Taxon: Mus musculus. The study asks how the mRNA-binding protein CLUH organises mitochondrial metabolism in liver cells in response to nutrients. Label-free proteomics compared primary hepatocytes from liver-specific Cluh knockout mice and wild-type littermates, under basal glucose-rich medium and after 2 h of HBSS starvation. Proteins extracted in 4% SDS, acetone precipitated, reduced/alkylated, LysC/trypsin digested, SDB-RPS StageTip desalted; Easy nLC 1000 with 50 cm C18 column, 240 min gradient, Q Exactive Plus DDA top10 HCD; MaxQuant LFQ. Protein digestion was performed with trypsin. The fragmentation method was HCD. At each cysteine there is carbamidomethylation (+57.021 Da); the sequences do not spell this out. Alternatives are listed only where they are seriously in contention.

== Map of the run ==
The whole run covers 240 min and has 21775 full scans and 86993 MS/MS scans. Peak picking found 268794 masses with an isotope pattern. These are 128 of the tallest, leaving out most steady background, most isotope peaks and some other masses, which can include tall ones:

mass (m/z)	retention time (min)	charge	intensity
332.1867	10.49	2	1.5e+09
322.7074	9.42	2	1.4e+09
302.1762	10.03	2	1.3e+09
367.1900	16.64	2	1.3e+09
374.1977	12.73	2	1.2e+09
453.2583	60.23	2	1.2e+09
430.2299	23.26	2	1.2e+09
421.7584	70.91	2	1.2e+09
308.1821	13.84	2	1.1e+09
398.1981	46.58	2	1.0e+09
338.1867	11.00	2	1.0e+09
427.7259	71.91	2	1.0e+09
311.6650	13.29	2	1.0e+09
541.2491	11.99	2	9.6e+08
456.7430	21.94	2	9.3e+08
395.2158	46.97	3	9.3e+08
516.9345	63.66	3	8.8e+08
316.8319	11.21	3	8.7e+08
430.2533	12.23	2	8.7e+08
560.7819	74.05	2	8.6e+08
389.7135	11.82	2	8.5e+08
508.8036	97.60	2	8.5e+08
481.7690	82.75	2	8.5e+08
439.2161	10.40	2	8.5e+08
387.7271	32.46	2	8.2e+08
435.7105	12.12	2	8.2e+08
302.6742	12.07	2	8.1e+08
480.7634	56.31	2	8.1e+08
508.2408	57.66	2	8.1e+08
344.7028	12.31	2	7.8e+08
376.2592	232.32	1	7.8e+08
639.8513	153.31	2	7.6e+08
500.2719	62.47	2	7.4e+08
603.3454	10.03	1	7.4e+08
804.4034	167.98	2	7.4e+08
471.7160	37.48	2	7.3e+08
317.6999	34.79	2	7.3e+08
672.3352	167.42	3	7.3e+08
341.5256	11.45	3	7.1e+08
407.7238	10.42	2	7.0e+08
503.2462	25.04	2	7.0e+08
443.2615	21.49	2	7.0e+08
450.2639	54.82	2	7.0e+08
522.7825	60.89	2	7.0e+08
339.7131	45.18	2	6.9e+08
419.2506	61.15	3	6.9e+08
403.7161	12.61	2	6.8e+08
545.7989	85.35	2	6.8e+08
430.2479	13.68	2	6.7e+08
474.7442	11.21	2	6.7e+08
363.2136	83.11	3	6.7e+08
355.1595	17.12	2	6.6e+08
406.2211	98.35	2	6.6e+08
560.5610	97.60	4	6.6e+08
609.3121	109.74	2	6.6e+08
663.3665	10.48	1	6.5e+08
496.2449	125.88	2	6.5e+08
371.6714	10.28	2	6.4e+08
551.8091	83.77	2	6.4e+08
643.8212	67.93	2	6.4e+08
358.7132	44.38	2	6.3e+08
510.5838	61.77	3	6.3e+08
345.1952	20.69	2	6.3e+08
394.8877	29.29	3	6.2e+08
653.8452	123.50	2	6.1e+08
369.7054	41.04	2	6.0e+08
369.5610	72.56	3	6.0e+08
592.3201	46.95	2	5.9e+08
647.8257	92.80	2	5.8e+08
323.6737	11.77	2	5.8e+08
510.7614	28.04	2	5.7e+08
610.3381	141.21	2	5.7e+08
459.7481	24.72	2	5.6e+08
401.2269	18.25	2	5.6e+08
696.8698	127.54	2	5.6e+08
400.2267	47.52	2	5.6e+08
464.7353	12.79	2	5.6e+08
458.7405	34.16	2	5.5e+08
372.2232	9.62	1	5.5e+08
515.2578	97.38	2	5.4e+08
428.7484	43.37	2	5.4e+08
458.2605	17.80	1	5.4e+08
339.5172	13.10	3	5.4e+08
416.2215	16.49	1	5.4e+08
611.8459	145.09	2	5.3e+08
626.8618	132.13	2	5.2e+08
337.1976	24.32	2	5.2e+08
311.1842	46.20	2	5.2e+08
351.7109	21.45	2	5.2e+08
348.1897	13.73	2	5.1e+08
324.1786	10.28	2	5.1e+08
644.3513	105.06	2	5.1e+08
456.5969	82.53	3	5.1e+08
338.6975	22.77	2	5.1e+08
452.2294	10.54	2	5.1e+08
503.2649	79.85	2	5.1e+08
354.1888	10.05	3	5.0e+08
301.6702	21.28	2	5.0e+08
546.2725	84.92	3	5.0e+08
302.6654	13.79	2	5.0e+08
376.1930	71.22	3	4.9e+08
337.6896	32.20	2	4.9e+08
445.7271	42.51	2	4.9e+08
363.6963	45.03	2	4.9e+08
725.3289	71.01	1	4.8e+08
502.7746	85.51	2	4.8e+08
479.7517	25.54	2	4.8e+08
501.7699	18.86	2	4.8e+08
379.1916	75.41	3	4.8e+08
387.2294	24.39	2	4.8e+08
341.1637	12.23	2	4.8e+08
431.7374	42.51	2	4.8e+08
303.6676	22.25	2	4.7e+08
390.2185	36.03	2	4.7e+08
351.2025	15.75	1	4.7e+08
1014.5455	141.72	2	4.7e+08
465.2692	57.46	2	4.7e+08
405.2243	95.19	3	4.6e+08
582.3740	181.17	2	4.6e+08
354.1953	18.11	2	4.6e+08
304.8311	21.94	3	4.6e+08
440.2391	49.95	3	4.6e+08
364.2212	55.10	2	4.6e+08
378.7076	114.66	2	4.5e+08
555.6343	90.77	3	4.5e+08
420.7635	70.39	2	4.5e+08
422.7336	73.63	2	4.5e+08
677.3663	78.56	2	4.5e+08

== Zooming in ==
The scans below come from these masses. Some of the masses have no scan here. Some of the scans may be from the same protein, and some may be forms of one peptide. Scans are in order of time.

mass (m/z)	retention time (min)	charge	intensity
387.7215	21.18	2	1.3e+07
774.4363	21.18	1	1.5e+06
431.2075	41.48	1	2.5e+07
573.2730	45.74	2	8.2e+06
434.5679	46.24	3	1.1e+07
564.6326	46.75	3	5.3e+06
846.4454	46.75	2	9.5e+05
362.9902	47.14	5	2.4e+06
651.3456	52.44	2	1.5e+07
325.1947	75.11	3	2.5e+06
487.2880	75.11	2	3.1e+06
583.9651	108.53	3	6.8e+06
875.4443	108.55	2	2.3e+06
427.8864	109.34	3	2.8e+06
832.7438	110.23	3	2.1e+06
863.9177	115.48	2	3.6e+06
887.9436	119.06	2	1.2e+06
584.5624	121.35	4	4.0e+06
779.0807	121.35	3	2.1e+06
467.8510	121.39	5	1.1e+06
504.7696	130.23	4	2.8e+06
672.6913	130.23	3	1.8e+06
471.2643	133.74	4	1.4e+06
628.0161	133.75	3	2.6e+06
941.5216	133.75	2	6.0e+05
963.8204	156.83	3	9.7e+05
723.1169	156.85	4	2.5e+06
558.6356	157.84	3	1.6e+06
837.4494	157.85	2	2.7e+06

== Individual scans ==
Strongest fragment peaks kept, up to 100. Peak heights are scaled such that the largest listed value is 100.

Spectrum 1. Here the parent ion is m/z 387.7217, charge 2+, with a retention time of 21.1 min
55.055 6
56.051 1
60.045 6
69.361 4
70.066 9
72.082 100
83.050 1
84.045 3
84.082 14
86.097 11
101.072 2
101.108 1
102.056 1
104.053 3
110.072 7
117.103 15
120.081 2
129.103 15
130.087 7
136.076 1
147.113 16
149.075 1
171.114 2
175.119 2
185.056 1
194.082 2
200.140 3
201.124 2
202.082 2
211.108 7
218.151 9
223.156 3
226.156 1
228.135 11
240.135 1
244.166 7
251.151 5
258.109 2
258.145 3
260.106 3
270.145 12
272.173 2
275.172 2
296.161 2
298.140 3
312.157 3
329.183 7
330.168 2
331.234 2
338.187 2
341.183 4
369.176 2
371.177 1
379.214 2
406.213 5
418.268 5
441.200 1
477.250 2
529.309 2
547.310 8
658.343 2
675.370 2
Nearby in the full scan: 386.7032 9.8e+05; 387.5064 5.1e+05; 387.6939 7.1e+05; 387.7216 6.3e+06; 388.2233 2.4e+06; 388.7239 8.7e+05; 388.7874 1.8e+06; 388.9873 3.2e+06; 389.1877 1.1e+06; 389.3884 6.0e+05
Annotated peaks: 147.113 [y1 +K]; 218.151 [y2 +A]; 331.234 [y3 +L]; 418.268 [y4 +S]; 547.310 [y5 +E]; 675.370 [y6 +Q]; 338.187 [y6(2+)]; 228.135 [b2 +VQ]; 129.103 [y1-18]; 130.087 [y1-17]; 201.124 [y2-17]; 658.343 [y6-17]; 211.108 [b2-17]; 200.140 [a2]; 329.183 [a3]; 258.109 [internal QE]; 312.157 [internal ESL-18]; 330.168 [internal ESL]; 60.045 [immonium S]; 72.082 [immonium V]; 84.045 [immonium E-18]; 84.082 [immonium K-17]; 86.097 [immonium L/I]; 101.072 [immonium Q]; 101.108 [immonium K]; 102.056 [immonium E]
Peptide: VQESLAK
Conf.: 99%
Protein: Antigen peptide transporter 1 (Tap1, P21958)

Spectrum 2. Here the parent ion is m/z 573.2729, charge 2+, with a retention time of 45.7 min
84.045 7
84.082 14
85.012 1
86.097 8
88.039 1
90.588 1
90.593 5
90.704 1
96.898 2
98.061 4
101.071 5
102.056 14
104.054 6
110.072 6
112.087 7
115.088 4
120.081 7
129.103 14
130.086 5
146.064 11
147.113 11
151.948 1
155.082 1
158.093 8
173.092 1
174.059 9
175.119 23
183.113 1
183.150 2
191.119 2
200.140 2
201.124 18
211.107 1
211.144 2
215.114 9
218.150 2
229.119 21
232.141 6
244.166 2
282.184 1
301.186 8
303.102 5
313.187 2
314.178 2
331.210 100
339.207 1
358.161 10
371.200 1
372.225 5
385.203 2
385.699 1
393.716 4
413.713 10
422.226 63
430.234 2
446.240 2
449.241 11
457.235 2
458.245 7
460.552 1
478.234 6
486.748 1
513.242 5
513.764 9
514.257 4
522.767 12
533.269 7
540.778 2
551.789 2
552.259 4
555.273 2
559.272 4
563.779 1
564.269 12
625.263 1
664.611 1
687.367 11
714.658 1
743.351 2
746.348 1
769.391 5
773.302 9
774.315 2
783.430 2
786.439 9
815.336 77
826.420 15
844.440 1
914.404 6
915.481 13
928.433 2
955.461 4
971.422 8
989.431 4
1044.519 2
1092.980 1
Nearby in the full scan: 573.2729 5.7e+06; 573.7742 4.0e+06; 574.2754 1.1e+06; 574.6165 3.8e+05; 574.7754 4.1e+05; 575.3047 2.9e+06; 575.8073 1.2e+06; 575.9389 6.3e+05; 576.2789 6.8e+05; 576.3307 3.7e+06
Annotated peaks: 175.119 [y1 +R]; 232.141 [y2 +G]; 331.210 [y3 +V]; 446.240 [y4 +D]; 533.269 [y5 +S]; 393.716 [y7(2+) +PR]; 422.226 [y8(2+) +G]; 486.748 [y9(2+) +E]; 174.059 [b1 +(+42.01)-M]; 303.102 [b2 +E]; 815.336 [b7]; 914.404 [b8 +V]; 971.422 [b9 +G]; 158.093 [y1-17]; 215.114 [y2-17]; 769.391 [y7-17]; 385.203 [y7-17(2+)]; 826.420 [y8-17]; 413.713 [y8-17(2+)]; 955.461 [y9-17]; 478.234 [y9-17(2+)]; 146.064 [a1]; 564.269 [precursor-18(2+)]; 155.082 [internal GP]; 84.045 [immonium E-18]; 88.039 [immonium D]; 102.056 [immonium E]; 104.054 [immonium M]; 112.087 [immonium R-17]
Peptide: (+42.01)-MEGPRSDVGR
Conf.: 99%
Protein: Protein-glutamine gamma-glutamyltransferase K (Tgm1, Q9JLF6)

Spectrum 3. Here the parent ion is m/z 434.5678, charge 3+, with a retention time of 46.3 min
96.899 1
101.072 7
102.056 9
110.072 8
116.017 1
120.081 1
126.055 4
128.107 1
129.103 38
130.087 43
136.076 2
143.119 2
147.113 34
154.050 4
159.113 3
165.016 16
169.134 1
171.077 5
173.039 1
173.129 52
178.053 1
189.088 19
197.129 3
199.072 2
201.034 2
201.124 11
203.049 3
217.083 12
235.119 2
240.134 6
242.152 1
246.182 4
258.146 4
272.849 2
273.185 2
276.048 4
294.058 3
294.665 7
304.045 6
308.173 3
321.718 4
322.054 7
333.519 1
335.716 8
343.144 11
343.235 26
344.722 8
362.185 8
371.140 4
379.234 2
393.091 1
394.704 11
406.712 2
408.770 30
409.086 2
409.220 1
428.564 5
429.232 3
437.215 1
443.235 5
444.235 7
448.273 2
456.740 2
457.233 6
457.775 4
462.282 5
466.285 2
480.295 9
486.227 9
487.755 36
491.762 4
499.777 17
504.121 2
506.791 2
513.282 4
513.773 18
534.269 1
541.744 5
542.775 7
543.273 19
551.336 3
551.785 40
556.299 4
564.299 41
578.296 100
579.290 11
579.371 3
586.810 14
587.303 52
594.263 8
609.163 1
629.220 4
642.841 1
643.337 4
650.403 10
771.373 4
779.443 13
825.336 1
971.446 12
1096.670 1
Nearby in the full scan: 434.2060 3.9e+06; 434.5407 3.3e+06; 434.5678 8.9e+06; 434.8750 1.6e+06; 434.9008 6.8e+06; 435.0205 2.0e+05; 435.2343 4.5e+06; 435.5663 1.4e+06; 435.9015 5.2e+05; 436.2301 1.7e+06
Annotated peaks: no assignments
Peptide: not identified

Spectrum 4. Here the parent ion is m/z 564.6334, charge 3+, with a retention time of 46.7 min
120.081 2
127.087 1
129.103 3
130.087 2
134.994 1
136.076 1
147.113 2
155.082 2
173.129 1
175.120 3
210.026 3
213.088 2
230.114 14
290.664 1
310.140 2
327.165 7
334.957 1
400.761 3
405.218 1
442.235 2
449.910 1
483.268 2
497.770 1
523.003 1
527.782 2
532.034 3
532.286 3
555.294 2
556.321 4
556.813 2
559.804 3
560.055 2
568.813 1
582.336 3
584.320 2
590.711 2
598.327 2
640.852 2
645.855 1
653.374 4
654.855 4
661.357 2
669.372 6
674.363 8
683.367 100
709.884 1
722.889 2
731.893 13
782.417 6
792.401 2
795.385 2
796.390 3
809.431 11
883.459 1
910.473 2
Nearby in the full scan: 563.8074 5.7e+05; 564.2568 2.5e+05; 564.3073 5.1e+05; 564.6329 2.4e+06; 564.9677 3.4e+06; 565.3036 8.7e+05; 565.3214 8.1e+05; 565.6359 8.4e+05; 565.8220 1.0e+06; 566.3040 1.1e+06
Annotated peaks: 230.114 [y2 +PN]; 327.165 [y3 +P]; 809.431 [y8]; 405.218 [y8(2+)]; 910.473 [y9 +T]; 582.336 [b6]; 653.374 [b7 +A]; 782.417 [b8 +E]; 883.459 [b9 +T]; 442.235 [b9(2+)]; 568.813 [b11(2+) +PR]; 654.855 [b13(2+) +TA]; 683.367 [b14(2+) +G]; 731.893 [b15(2+) +P]; 213.088 [y2-17]; 310.140 [y3-17]; 792.401 [y8-17]; 559.804 [b11-18(2+)]; 645.855 [b13-18(2+)]; 674.363 [b14-18(2+)]; 722.889 [b15-18(2+)]; 127.087 [internal GP-28]; 155.082 [internal GP]; 483.268 [internal PRTAG]
Peptide: ARVGPTAETPRTAGPPN
Conf.: 99%
Protein: Coagulation factor X (F10, O88947)

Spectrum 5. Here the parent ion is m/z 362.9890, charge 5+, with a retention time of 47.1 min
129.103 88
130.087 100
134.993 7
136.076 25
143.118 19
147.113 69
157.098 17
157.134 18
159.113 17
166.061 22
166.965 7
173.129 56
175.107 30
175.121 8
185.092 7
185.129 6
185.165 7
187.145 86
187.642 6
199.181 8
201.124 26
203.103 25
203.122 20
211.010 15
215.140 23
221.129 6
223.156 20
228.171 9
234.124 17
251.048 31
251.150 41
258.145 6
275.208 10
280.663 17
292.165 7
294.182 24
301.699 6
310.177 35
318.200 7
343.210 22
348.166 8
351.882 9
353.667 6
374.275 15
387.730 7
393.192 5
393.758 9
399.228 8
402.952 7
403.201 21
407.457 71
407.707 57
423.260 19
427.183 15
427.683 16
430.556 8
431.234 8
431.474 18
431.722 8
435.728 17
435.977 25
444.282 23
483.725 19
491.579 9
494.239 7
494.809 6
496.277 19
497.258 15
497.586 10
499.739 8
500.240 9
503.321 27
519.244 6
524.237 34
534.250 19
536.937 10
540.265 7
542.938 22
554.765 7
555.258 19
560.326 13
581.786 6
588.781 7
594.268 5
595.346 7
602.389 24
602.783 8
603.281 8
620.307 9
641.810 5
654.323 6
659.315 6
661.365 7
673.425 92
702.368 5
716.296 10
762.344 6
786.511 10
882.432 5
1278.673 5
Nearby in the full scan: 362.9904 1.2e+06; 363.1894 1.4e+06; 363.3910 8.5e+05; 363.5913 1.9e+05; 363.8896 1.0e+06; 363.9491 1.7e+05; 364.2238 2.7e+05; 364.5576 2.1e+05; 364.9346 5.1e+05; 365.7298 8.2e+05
Annotated peaks: 147.113 [y1 +K]; 310.177 [y2 +Y]; 423.260 [y3 +I]; 560.326 [y4 +H]; 280.663 [y4(2+)]; 661.365 [y5 +T]; 221.129 [y5(3+)]; 387.730 [y6(2+) +I]; 497.258 [y12(3+)]; 542.938 [y13(3+) +H]; 185.129 [b2 +AI]; 519.244 [b9(2+)]; 129.103 [y1-18]; 130.087 [y1-17]; 292.165 [y2-18]; 157.134 [a2]; 136.076 [immonium Y]
Peptide: AIHSNNREDITHIYK
Conf.: 99%
Protein: Protein-glutamine gamma-glutamyltransferase K (Tgm1, Q9JLF6)
Likely also present: TTTIAVEVKK [z=3] - 203.103 [b2]; 275.208 [y2]; 374.275 [y3]; 503.321 [y4]; 602.389 [y5]; 673.425 [y6]; 786.511 [y7]

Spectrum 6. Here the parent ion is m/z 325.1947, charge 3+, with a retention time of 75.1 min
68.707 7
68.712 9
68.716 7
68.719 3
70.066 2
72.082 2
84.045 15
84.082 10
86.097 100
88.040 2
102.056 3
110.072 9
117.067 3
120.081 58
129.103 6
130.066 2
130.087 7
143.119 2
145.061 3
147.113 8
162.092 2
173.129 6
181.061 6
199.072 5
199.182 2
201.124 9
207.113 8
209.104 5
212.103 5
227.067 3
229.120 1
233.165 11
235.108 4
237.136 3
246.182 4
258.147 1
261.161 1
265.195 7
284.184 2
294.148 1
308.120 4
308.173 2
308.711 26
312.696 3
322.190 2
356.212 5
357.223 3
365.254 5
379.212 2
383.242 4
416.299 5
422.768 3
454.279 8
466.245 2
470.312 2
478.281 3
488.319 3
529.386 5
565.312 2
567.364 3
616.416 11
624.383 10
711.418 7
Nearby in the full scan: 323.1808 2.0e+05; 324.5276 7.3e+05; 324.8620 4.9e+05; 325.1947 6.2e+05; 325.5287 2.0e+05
Annotated peaks: 147.113 [y1 +K]; 416.299 [y3 +RL]; 529.386 [y4 +L]; 265.195 [y4(2+)]; 616.416 [y5 +S]; 308.711 [y5(2+)]; 365.254 [y6(2+) +L]; 422.768 [y7(2+) +D]; 129.103 [y1-18]; 130.087 [y1-17]; 227.067 [b2-18]; 102.056 [a1]; 357.223 [internal SLR]; 470.312 [internal LSLR]; 84.045 [immonium E-18]; 84.082 [immonium K-17]; 86.097 [immonium L/I]; 88.040 [immonium D]
Peptide: EDLSLRLK
Conf.: 99%
Protein: Glutaredoxin-3 (Glrx3, Q9CQM9)
Likely also present: LFSGLAHVK [z=3] - 246.182 [y2]; 261.161 [b2]; 383.242 [y3]; 454.279 [y4]; 567.364 [y5]; 624.383 [y6]; 711.418 [y7]

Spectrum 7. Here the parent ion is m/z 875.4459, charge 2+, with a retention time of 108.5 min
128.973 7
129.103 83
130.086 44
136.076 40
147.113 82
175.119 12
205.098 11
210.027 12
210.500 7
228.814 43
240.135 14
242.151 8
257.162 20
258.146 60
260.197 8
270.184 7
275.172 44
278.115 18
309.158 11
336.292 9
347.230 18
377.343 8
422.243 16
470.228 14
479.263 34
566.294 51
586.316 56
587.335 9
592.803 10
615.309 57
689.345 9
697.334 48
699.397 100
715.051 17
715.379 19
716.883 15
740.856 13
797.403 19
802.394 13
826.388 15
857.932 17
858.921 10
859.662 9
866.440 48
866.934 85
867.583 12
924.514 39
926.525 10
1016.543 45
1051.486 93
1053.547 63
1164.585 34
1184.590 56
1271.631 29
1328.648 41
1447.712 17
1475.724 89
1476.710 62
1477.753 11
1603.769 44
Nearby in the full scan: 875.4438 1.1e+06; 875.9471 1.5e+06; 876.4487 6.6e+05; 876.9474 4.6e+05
Annotated peaks: 147.113 [y1 +K]; 275.172 [y2 +Q]; 422.243 [y3 +F]; 479.263 [y4 +G]; 566.294 [y5 +S]; 697.334 [y6 +M]; 826.388 [y7 +E]; 1051.486 [y9 +PQ]; 1164.585 [y10 +L]; 740.856 [y12(2+) +CR]; 797.403 [y13(2+) +I]; 270.184 [b3 +GVI]; 586.316 [b5 +CR]; 699.397 [b6 +L]; 924.514 [b8 +PQ]; 1053.547 [b9 +E]; 1184.590 [b10 +M]; 592.803 [b10(2+)]; 1271.631 [b11 +S]; 1328.648 [b12 +G]; 1475.724 [b13 +F]; 1603.769 [b14 +Q]; 802.394 [b14(2+)]; 130.086 [y1-17]; 257.162 [y2-18]; 258.146 [y2-17]; 129.103 [a2]; 866.440 [precursor-18(2+)]; 866.934 [precursor-17(2+)]; 205.098 [internal GF]
Peptide: GVICRLPQEMSGFQK
Conf.: 99%
Protein: Complement component receptor 1-like protein (Cr1l, Q64735)

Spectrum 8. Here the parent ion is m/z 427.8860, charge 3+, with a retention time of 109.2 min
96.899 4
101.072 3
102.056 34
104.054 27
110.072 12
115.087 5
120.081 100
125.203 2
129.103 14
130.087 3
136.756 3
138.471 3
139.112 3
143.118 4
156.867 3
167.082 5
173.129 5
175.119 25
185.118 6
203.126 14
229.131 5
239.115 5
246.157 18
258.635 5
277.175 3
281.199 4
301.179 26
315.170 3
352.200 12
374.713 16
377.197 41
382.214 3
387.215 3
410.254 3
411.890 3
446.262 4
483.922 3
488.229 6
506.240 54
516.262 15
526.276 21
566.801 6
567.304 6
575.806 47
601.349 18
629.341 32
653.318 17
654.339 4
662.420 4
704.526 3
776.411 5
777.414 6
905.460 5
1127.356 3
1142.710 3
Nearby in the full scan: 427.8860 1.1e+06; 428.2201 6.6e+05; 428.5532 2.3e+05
Annotated peaks: 175.119 [y1 +R]; 246.157 [y2 +A]; 377.197 [y3 +M]; 506.240 [y4 +E]; 653.318 [y5 +F]; 526.276 [y8(2+) +REL]; 575.806 [y9(2+) +V]; 387.215 [b3 +MVR]; 516.262 [b4 +E]; 258.635 [b4(2+)]; 629.341 [b5 +L]; 315.170 [b5(2+)]; 776.411 [b6 +F]; 905.460 [b7 +E]; 229.131 [y2-17]; 488.229 [y4-18]; 566.801 [y9-18(2+)]; 601.349 [a5]; 102.056 [immonium E]; 104.054 [immonium M]; 120.081 [immonium F]; 567.304 [y9-18(2+) isotope]
Peptide: MVRELFEMAR
Conf.: 99%
Protein: 26S proteasome regulatory subunit 7 (Psmc2, P46471)

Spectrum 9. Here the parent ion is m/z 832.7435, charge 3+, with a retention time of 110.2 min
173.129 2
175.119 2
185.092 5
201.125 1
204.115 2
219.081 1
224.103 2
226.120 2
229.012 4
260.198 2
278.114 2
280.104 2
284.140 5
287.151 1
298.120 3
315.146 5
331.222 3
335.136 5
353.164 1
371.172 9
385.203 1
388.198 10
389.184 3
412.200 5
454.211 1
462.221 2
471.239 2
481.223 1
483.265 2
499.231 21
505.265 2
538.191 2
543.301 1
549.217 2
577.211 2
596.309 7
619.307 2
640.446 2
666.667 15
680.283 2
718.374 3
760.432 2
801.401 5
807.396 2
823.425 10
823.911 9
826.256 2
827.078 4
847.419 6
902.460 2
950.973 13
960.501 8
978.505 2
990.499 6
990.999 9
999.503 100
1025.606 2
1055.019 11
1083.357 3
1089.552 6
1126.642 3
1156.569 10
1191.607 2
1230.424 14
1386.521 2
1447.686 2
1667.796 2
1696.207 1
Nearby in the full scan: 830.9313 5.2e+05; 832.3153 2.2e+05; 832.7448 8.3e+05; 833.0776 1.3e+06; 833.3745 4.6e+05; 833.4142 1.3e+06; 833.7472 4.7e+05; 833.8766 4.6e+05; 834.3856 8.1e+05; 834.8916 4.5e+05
Annotated peaks: 175.119 [y1 +R]; 331.222 [y2 +R]; 543.301 [y4 +PD]; 385.203 [y6(2+) +PE]; 483.265 [y8(2+) +PV]; 1191.607 [y10 +PE]; 596.309 [y10(2+)]; 801.401 [y14(2+)]; 902.460 [y16(2+) +TT]; 950.973 [y17(2+) +P]; 999.503 [y18(2+) +P]; 1156.569 [y20(2+) +WQ]; 185.092 [b2 +SP]; 371.172 [b3 +W]; 499.231 [b4 +Q]; 990.499 [y18-18(2+)]; 990.999 [y18-17(2+)]; 1055.019 [y19-17(2+)]; 353.164 [b3-18]; 481.223 [b4-18]; 471.239 [a4]; 827.078 [precursor-17(3+)]; 226.120 [internal QP]; 284.140 [internal PW]; 287.151 [internal WQ-28]; 315.146 [internal WQ]; 412.200 [internal PWQ]
Peptide: SPWQPPTTPSPEPEPVPEPDRR
Conf.: 99%
Protein: a variant or close relative of Protein-glutamine gamma-glutamyltransferase K (Tgm1, Q9JLF6)

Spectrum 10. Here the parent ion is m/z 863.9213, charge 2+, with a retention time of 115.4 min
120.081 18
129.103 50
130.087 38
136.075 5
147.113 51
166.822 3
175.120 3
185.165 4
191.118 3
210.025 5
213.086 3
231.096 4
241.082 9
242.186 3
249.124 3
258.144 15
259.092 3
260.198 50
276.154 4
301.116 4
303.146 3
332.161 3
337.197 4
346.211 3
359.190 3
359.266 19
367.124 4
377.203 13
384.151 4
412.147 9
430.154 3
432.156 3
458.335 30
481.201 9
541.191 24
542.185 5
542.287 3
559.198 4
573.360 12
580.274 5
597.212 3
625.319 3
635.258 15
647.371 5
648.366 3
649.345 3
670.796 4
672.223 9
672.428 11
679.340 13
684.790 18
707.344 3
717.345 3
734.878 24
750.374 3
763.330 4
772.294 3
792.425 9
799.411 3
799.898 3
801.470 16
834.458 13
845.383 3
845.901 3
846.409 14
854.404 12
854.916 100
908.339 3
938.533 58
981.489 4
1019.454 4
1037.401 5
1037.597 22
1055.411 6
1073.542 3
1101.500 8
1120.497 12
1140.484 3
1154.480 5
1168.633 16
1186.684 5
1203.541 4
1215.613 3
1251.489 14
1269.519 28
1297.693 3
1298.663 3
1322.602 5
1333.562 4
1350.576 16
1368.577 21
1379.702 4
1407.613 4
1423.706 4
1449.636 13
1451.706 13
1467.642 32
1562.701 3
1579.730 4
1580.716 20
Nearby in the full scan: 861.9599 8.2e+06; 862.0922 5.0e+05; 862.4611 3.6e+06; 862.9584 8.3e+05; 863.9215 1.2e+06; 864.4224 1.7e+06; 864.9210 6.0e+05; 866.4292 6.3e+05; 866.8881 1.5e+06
Annotated peaks: 147.113 [y1 +K]; 260.198 [y2 +I]; 359.266 [y3 +V]; 458.335 [y4 +V]; 573.360 [y5 +D]; 672.428 [y6 +V]; 801.470 [y7 +E]; 938.533 [y8 +H]; 1037.597 [y9 +V]; 1168.633 [y10 +M]; 1297.693 [y11 +E]; 649.345 [y11(2+)]; 734.878 [y13(2+) +GN]; 259.092 [b2 +EE]; 430.154 [b4 +GN]; 559.198 [b5 +E]; 1055.411 [b9]; 1154.480 [b10 +V]; 1269.519 [b11 +D]; 635.258 [b11(2+)]; 1368.577 [b12 +V]; 684.790 [b12(2+)]; 1467.642 [b13 +V]; 1580.716 [b14 +I]; 129.103 [y1-18]; 130.087 [y1-17]; 242.186 [y2-18]; 1451.706 [y13-17]; 241.082 [b2-18]; 412.147 [b4-18]; 541.191 [b5-18]; 672.223 [b6-18]; 1037.401 [b9-18]; 1251.489 [b11-18]; 1350.576 [b12-18]; 1449.636 [b13-18]; 1562.701 [b14-18]; 231.096 [a2]; 854.916 [precursor-18(2+)]; 301.116 [internal EGN]; 432.156 [internal GNEM]; 481.201 [internal HEVD]
Peptide: EEGNEMVHEVDVVIK
Conf.: 99%
Protein: Coagulation factor X (F10, O88947)

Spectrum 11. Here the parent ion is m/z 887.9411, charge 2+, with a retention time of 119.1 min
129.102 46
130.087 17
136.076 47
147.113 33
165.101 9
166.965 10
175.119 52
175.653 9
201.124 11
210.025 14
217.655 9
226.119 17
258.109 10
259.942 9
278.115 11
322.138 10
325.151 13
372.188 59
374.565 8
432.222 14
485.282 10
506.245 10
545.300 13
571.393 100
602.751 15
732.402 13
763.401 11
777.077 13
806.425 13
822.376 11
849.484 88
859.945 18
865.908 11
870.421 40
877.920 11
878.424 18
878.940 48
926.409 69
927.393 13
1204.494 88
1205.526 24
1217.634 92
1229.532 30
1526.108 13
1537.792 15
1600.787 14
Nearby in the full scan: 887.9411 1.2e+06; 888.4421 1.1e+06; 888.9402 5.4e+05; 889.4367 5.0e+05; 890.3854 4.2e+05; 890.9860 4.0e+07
Annotated peaks: 175.119 [y1 +R]; 571.393 [y5]; 849.484 [y7 +YD]; 926.409 [b7]; 1204.494 [b9 +YD]; 602.751 [b9(2+)]; 1600.787 [b13]; 878.940 [precursor-18(2+)]; 136.076 [immonium Y]
Peptide: FQRDTYDYDIAVLR
Conf.: 40%
Protein: Coagulation factor X (F10, O88947), if the peptide is right

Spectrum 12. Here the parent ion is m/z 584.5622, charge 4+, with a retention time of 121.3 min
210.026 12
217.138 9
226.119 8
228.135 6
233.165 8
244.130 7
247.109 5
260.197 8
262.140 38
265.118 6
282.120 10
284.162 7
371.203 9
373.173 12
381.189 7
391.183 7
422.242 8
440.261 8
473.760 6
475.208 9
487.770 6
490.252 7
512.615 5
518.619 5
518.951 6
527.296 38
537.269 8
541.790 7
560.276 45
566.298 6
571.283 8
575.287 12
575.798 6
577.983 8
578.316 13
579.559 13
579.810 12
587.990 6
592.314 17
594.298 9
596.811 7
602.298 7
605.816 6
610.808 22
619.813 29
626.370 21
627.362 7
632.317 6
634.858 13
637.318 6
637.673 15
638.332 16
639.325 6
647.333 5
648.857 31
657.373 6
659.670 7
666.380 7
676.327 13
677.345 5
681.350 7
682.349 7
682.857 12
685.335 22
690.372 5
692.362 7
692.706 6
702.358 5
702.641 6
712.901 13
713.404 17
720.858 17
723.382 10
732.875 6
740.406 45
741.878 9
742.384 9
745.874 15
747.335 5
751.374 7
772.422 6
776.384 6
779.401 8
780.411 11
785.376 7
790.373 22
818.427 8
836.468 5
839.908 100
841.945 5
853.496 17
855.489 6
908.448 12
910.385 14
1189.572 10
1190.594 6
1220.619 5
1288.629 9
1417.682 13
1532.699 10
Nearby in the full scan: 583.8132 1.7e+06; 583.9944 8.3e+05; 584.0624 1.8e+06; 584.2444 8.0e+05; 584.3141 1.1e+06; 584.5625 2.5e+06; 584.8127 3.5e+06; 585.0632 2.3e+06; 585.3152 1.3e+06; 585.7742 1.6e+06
Annotated peaks: 440.261 [y4]; 527.296 [y5 +S]; 626.370 [y6 +V]; 740.406 [y7 +N]; 853.496 [y8 +L]; 490.252 [y14(3+)]; 619.813 [b11(2+)]; 685.335 [b12(2+) +M]; 741.878 [b13(2+) +L]; 723.382 [y7-17]; 836.468 [y8-17]; 637.318 [b5-18]; 751.374 [b6-17]; 575.287 [b10-18(2+)]; 1220.619 [b11-18]; 610.808 [b11-18(2+)]; 676.327 [b12-18(2+)]; 732.875 [b13-18(2+)]; 265.118 [a2]; 226.119 [internal VSG-18]; 244.130 [internal VSG]; 282.120 [internal SGH]; 381.189 [internal VSGH]; 742.384 [b13(2+) isotope]
Peptide: EYKPHLVDQGAMLLNVSGHVK
Conf.: 90%
Protein: Protein-glutamine gamma-glutamyltransferase K (Tgm1, Q9JLF6)

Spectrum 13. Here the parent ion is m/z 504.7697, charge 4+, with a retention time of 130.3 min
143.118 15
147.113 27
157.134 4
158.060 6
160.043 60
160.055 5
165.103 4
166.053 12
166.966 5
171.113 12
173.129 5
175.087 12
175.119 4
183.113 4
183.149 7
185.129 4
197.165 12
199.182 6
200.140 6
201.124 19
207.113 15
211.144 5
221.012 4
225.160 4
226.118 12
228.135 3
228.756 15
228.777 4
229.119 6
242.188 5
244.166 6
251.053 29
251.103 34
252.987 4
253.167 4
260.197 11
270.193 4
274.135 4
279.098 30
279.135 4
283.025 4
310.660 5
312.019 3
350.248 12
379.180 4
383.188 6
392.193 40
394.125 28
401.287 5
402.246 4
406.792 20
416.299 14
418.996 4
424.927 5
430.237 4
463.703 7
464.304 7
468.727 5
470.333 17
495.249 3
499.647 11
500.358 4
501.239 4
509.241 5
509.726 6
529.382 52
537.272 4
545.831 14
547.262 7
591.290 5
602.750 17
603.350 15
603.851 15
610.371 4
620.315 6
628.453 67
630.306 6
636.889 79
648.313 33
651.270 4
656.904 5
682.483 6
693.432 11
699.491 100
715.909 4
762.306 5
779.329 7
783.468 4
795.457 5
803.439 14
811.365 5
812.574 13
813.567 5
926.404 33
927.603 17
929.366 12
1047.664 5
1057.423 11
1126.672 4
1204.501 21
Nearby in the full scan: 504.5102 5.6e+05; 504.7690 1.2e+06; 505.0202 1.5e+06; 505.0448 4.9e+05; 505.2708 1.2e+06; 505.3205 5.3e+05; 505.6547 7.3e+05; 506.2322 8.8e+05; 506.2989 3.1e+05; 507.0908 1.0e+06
Annotated peaks: 147.113 [y1 +K]; 260.197 [y2 +L]; 416.299 [y3 +R]; 529.382 [y4 +L]; 628.453 [y5 +V]; 699.491 [y6 +A]; 350.248 [y6(2+)]; 812.574 [y7 +I]; 406.792 [y7(2+)]; 927.603 [y8 +D]; 464.304 [y8(2+)]; 545.831 [y9(2+) +Y]; 603.350 [y10(2+) +D]; 547.262 [b4]; 274.135 [b4(2+)]; 648.313 [b5 +T]; 811.365 [b6 +Y]; 926.404 [b7 +D]; 463.703 [b7(2+)]; 1204.501 [b9 +YD]; 602.750 [b9(2+)]; 242.188 [y2-18]; 200.140 [y3-17(2+)]; 630.306 [b5-18]; 620.315 [a5]; 394.125 [internal DYD]; 501.239 [internal QRDT]; 603.851 [y10(2+) isotope]
Peptide: FQRDTYDYDIAVLRLK
Conf.: 99%
Protein: Coagulation factor X (F10, O88947)

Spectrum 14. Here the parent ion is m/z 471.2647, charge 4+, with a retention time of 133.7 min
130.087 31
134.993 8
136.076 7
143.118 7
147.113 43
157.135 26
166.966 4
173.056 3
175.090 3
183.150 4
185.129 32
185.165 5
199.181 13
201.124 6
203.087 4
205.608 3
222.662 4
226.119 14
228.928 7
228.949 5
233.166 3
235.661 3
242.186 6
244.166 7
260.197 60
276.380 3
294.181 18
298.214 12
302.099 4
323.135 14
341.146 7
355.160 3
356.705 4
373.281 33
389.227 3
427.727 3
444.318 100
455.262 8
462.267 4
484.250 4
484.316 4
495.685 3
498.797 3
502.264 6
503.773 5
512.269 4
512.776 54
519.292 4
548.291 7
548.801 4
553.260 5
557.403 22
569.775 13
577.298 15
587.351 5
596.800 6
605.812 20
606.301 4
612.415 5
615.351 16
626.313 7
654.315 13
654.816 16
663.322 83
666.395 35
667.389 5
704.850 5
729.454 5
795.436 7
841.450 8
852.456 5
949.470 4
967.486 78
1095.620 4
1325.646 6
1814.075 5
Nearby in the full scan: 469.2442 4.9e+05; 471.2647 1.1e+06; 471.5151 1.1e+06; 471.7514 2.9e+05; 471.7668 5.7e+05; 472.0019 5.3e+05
Annotated peaks: 147.113 [y1 +K]; 260.197 [y2 +L]; 373.281 [y3 +L]; 444.318 [y4 +A]; 222.662 [y4(2+)]; 557.403 [y5 +I]; 729.454 [y7 +GD]; 455.262 [b8(2+)]; 512.776 [b9(2+) +D]; 577.298 [b10(2+) +E]; 605.812 [b11(2+) +G]; 1325.646 [b12 +D]; 663.322 [b12(2+)]; 130.087 [y1-17]; 242.186 [y2-18]; 341.146 [b3-18]; 503.773 [b9-18(2+)]; 596.800 [b11-18(2+)]; 654.315 [b12-18(2+)]; 157.135 [internal AL-28]; 173.056 [internal GD]; 185.129 [internal AL]; 298.214 [internal IAL]; 302.099 [internal DEG]; 666.395 [internal PIRALD]; 654.816 [b12-18(2+) isotope]
Peptide: DDKPIRALDEGDIALLK
Conf.: 99%
Protein: 26S proteasome regulatory subunit 7 (Psmc2, P46471)

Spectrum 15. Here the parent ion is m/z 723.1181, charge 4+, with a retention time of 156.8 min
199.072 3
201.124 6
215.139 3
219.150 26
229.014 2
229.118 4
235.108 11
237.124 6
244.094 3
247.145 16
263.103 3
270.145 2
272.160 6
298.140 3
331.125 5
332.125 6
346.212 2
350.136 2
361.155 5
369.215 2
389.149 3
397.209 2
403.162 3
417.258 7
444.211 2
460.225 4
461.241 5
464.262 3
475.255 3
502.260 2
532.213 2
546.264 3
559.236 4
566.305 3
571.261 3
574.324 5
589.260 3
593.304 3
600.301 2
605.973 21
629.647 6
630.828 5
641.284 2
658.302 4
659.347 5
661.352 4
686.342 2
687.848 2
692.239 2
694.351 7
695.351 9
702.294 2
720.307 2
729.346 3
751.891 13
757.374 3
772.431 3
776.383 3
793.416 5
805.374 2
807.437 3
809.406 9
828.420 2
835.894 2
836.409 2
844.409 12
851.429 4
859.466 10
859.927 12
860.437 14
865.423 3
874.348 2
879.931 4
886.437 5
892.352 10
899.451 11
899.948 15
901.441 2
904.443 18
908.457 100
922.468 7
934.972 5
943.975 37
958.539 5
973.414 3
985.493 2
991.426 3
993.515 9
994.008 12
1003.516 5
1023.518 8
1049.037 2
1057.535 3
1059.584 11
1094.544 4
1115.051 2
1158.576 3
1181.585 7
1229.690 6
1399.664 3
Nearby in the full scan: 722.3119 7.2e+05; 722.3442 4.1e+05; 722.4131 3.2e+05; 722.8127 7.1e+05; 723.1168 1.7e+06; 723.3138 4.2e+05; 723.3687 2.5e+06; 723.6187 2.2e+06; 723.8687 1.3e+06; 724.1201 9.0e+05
Annotated peaks: 417.258 [y3 +RNK]; 566.305 [y10(2+)]; 630.828 [y11(2+) +E]; 695.351 [y12(2+) +E]; 751.891 [y13(2+) +I]; 809.406 [y14(2+) +D]; 859.927 [y15(2+) +T]; 908.457 [y16(2+) +P]; 605.973 [y16(3+)]; 943.975 [y17(2+) +A]; 629.647 [y17(3+)]; 993.515 [y18(2+) +V]; 1057.535 [y19(2+) +Q]; 1115.051 [y20(2+) +D]; 1158.576 [y21(2+) +S]; 247.145 [b2 +FV]; 346.212 [b3 +V]; 461.241 [b4 +D]; 574.324 [b5 +L]; 661.352 [b6 +S]; 776.383 [b7 +D]; 904.443 [b8 +Q]; 1003.516 [b9 +V]; 686.342 [y12-18(2+)]; 899.451 [y16-18(2+)]; 899.948 [y16-17(2+)]; 934.972 [y17-18(2+)]; 886.437 [b8-18]; 985.493 [b9-18]; 219.150 [a2]; 201.124 [internal LS]; 229.118 [internal DL]; 244.094 [internal DQ]; 270.145 [internal APT]; 331.125 [internal SDQ]; 369.215 [internal VAPT]; 444.211 [internal LSDQ]; 994.008 [y18(2+) isotope]
Peptide: FVVDLSDQVAPTDIEEGMRVGVDRNK
Conf.: 99%
Protein: 26S proteasome regulatory subunit 7 (Psmc2, P46471)
Likely also present: DFSATDLTEFAAR [z=2] - 263.103 [b2]; 350.136 [b3]; 464.262 [y4]; 593.304 [y5]; 694.351 [y6]; 807.437 [y7]; 922.468 [y8]; 1023.518 [y9]; 1094.544 [y10]; 1181.585 [y11]

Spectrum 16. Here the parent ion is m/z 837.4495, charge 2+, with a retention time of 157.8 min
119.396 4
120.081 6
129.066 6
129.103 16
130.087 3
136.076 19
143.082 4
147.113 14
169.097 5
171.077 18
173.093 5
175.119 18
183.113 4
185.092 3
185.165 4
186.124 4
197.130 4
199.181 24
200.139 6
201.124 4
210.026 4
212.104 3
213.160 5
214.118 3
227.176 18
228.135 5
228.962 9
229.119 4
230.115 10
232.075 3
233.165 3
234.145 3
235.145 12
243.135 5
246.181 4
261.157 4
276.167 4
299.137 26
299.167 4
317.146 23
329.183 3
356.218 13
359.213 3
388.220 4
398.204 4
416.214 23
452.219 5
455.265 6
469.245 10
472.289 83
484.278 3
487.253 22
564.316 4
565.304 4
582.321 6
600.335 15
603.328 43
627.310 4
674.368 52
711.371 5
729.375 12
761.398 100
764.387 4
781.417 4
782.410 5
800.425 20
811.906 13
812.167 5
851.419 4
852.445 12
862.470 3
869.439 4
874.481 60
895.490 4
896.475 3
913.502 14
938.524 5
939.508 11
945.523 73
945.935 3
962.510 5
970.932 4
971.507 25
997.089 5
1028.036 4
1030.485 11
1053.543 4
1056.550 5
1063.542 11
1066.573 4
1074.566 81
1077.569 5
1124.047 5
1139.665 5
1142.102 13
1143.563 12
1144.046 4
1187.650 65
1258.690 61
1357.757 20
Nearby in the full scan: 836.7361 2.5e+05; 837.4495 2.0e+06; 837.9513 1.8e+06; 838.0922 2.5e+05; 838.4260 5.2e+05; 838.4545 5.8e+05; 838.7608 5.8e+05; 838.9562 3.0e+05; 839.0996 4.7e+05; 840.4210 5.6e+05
Annotated peaks: 175.119 [y1 +R]; 472.289 [y4 +PTV]; 603.328 [y5 +M]; 674.368 [y6 +A]; 761.398 [y7 +S]; 874.481 [y8 +L]; 945.523 [y9 +A]; 1074.566 [y10 +E]; 1187.650 [y11 +L]; 1258.690 [y12 +A]; 1357.757 [y13 +V]; 317.146 [b3 +STQ]; 416.214 [b4 +V]; 487.253 [b5 +A]; 600.335 [b6 +L]; 729.375 [b7 +E]; 800.425 [b8 +A]; 913.502 [b9 +L]; 455.265 [y4-17]; 1056.550 [y10-18]; 171.077 [b2-18]; 299.137 [b3-18]; 398.204 [b4-18]; 469.245 [b5-18]; 582.321 [b6-18]; 711.371 [b7-18]; 782.410 [b8-18]; 895.490 [b9-18]; 896.475 [b9-17]; 388.220 [a4]; 183.113 [internal LS-18]; 200.139 [internal QV-28]; 201.124 [internal LS]; 212.104 [internal TQ-18]; 228.135 [internal QV]; 230.115 [internal TQ]; 243.135 [internal LE]; 329.183 [internal TQV]
Peptide: STQVALEALSAMPTVR
Conf.: 99%
Protein: Antigen peptide transporter 1 (Tap1, P21958)

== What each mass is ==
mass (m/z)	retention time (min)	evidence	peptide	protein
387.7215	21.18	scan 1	VQESLAK	Tap1
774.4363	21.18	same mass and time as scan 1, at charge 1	VQESLAK	Tap1
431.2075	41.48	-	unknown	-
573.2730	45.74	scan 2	(+42.01)-MEGPRSDVGR	Tgm1
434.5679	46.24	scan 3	unknown	-
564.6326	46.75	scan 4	ARVGPTAETPRTAGPPN	F10
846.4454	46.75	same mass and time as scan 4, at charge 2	ARVGPTAETPRTAGPPN	F10
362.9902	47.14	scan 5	AIHSNNREDITHIYK	Tgm1
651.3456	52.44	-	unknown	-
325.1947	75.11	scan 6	EDLSLRLK	Glrx3
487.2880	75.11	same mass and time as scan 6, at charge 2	EDLSLRLK	Glrx3
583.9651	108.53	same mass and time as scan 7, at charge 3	GVICRLPQEMSGFQK	Cr1l
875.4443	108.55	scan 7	GVICRLPQEMSGFQK	Cr1l
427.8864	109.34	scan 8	MVRELFEMAR	Psmc2
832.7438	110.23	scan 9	SPWQPPTTPSPEPEPVPEPDRR	a variant or close relative of Tgm1
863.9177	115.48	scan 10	EEGNEMVHEVDVVIK	F10
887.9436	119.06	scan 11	FQRDTYDYDIAVLR (only a guess)	F10, if the peptide is right
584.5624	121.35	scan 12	EYKPHLVDQGAMLLNVSGHVK	Tgm1
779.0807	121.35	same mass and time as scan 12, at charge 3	EYKPHLVDQGAMLLNVSGHVK	Tgm1
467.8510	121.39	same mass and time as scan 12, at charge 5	EYKPHLVDQGAMLLNVSGHVK	Tgm1
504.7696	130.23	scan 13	FQRDTYDYDIAVLRLK	F10
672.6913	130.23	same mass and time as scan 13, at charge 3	FQRDTYDYDIAVLRLK	F10
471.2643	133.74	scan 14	DDKPIRALDEGDIALLK	Psmc2
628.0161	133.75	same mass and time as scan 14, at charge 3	DDKPIRALDEGDIALLK	Psmc2
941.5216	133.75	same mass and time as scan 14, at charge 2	DDKPIRALDEGDIALLK	Psmc2
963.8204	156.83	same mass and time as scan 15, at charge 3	FVVDLSDQVAPTDIEEGMRVGVDRNK	Psmc2
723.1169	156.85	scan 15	FVVDLSDQVAPTDIEEGMRVGVDRNK	Psmc2
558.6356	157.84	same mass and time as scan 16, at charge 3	STQVALEALSAMPTVR	Tap1
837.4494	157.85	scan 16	STQVALEALSAMPTVR	Tap1

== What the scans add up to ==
- Scans 1 and 16: 2 peptides of Antigen peptide transporter 1 (Tap1, P21958). These scans cover residues 332-354 of its 724 residues.
- Scans 2, 5, 9 and 12: 4 peptides of Protein-glutamine gamma-glutamyltransferase K (Tgm1, Q9JLF6) or of its close relatives.
- Scans 4, 10 and 13: 3 peptides of Coagulation factor X (F10, O88947). These scans cover residues 293-307, 311-326 and 465-481 of its 481 residues. Scan 11 may belong here too.
- Scans 8, 14 and 15: 3 peptides of 26S proteasome regulatory subunit 7 (Psmc2, P46471). These scans cover residues 18-34, 121-146 and 256-265 of its 433 residues.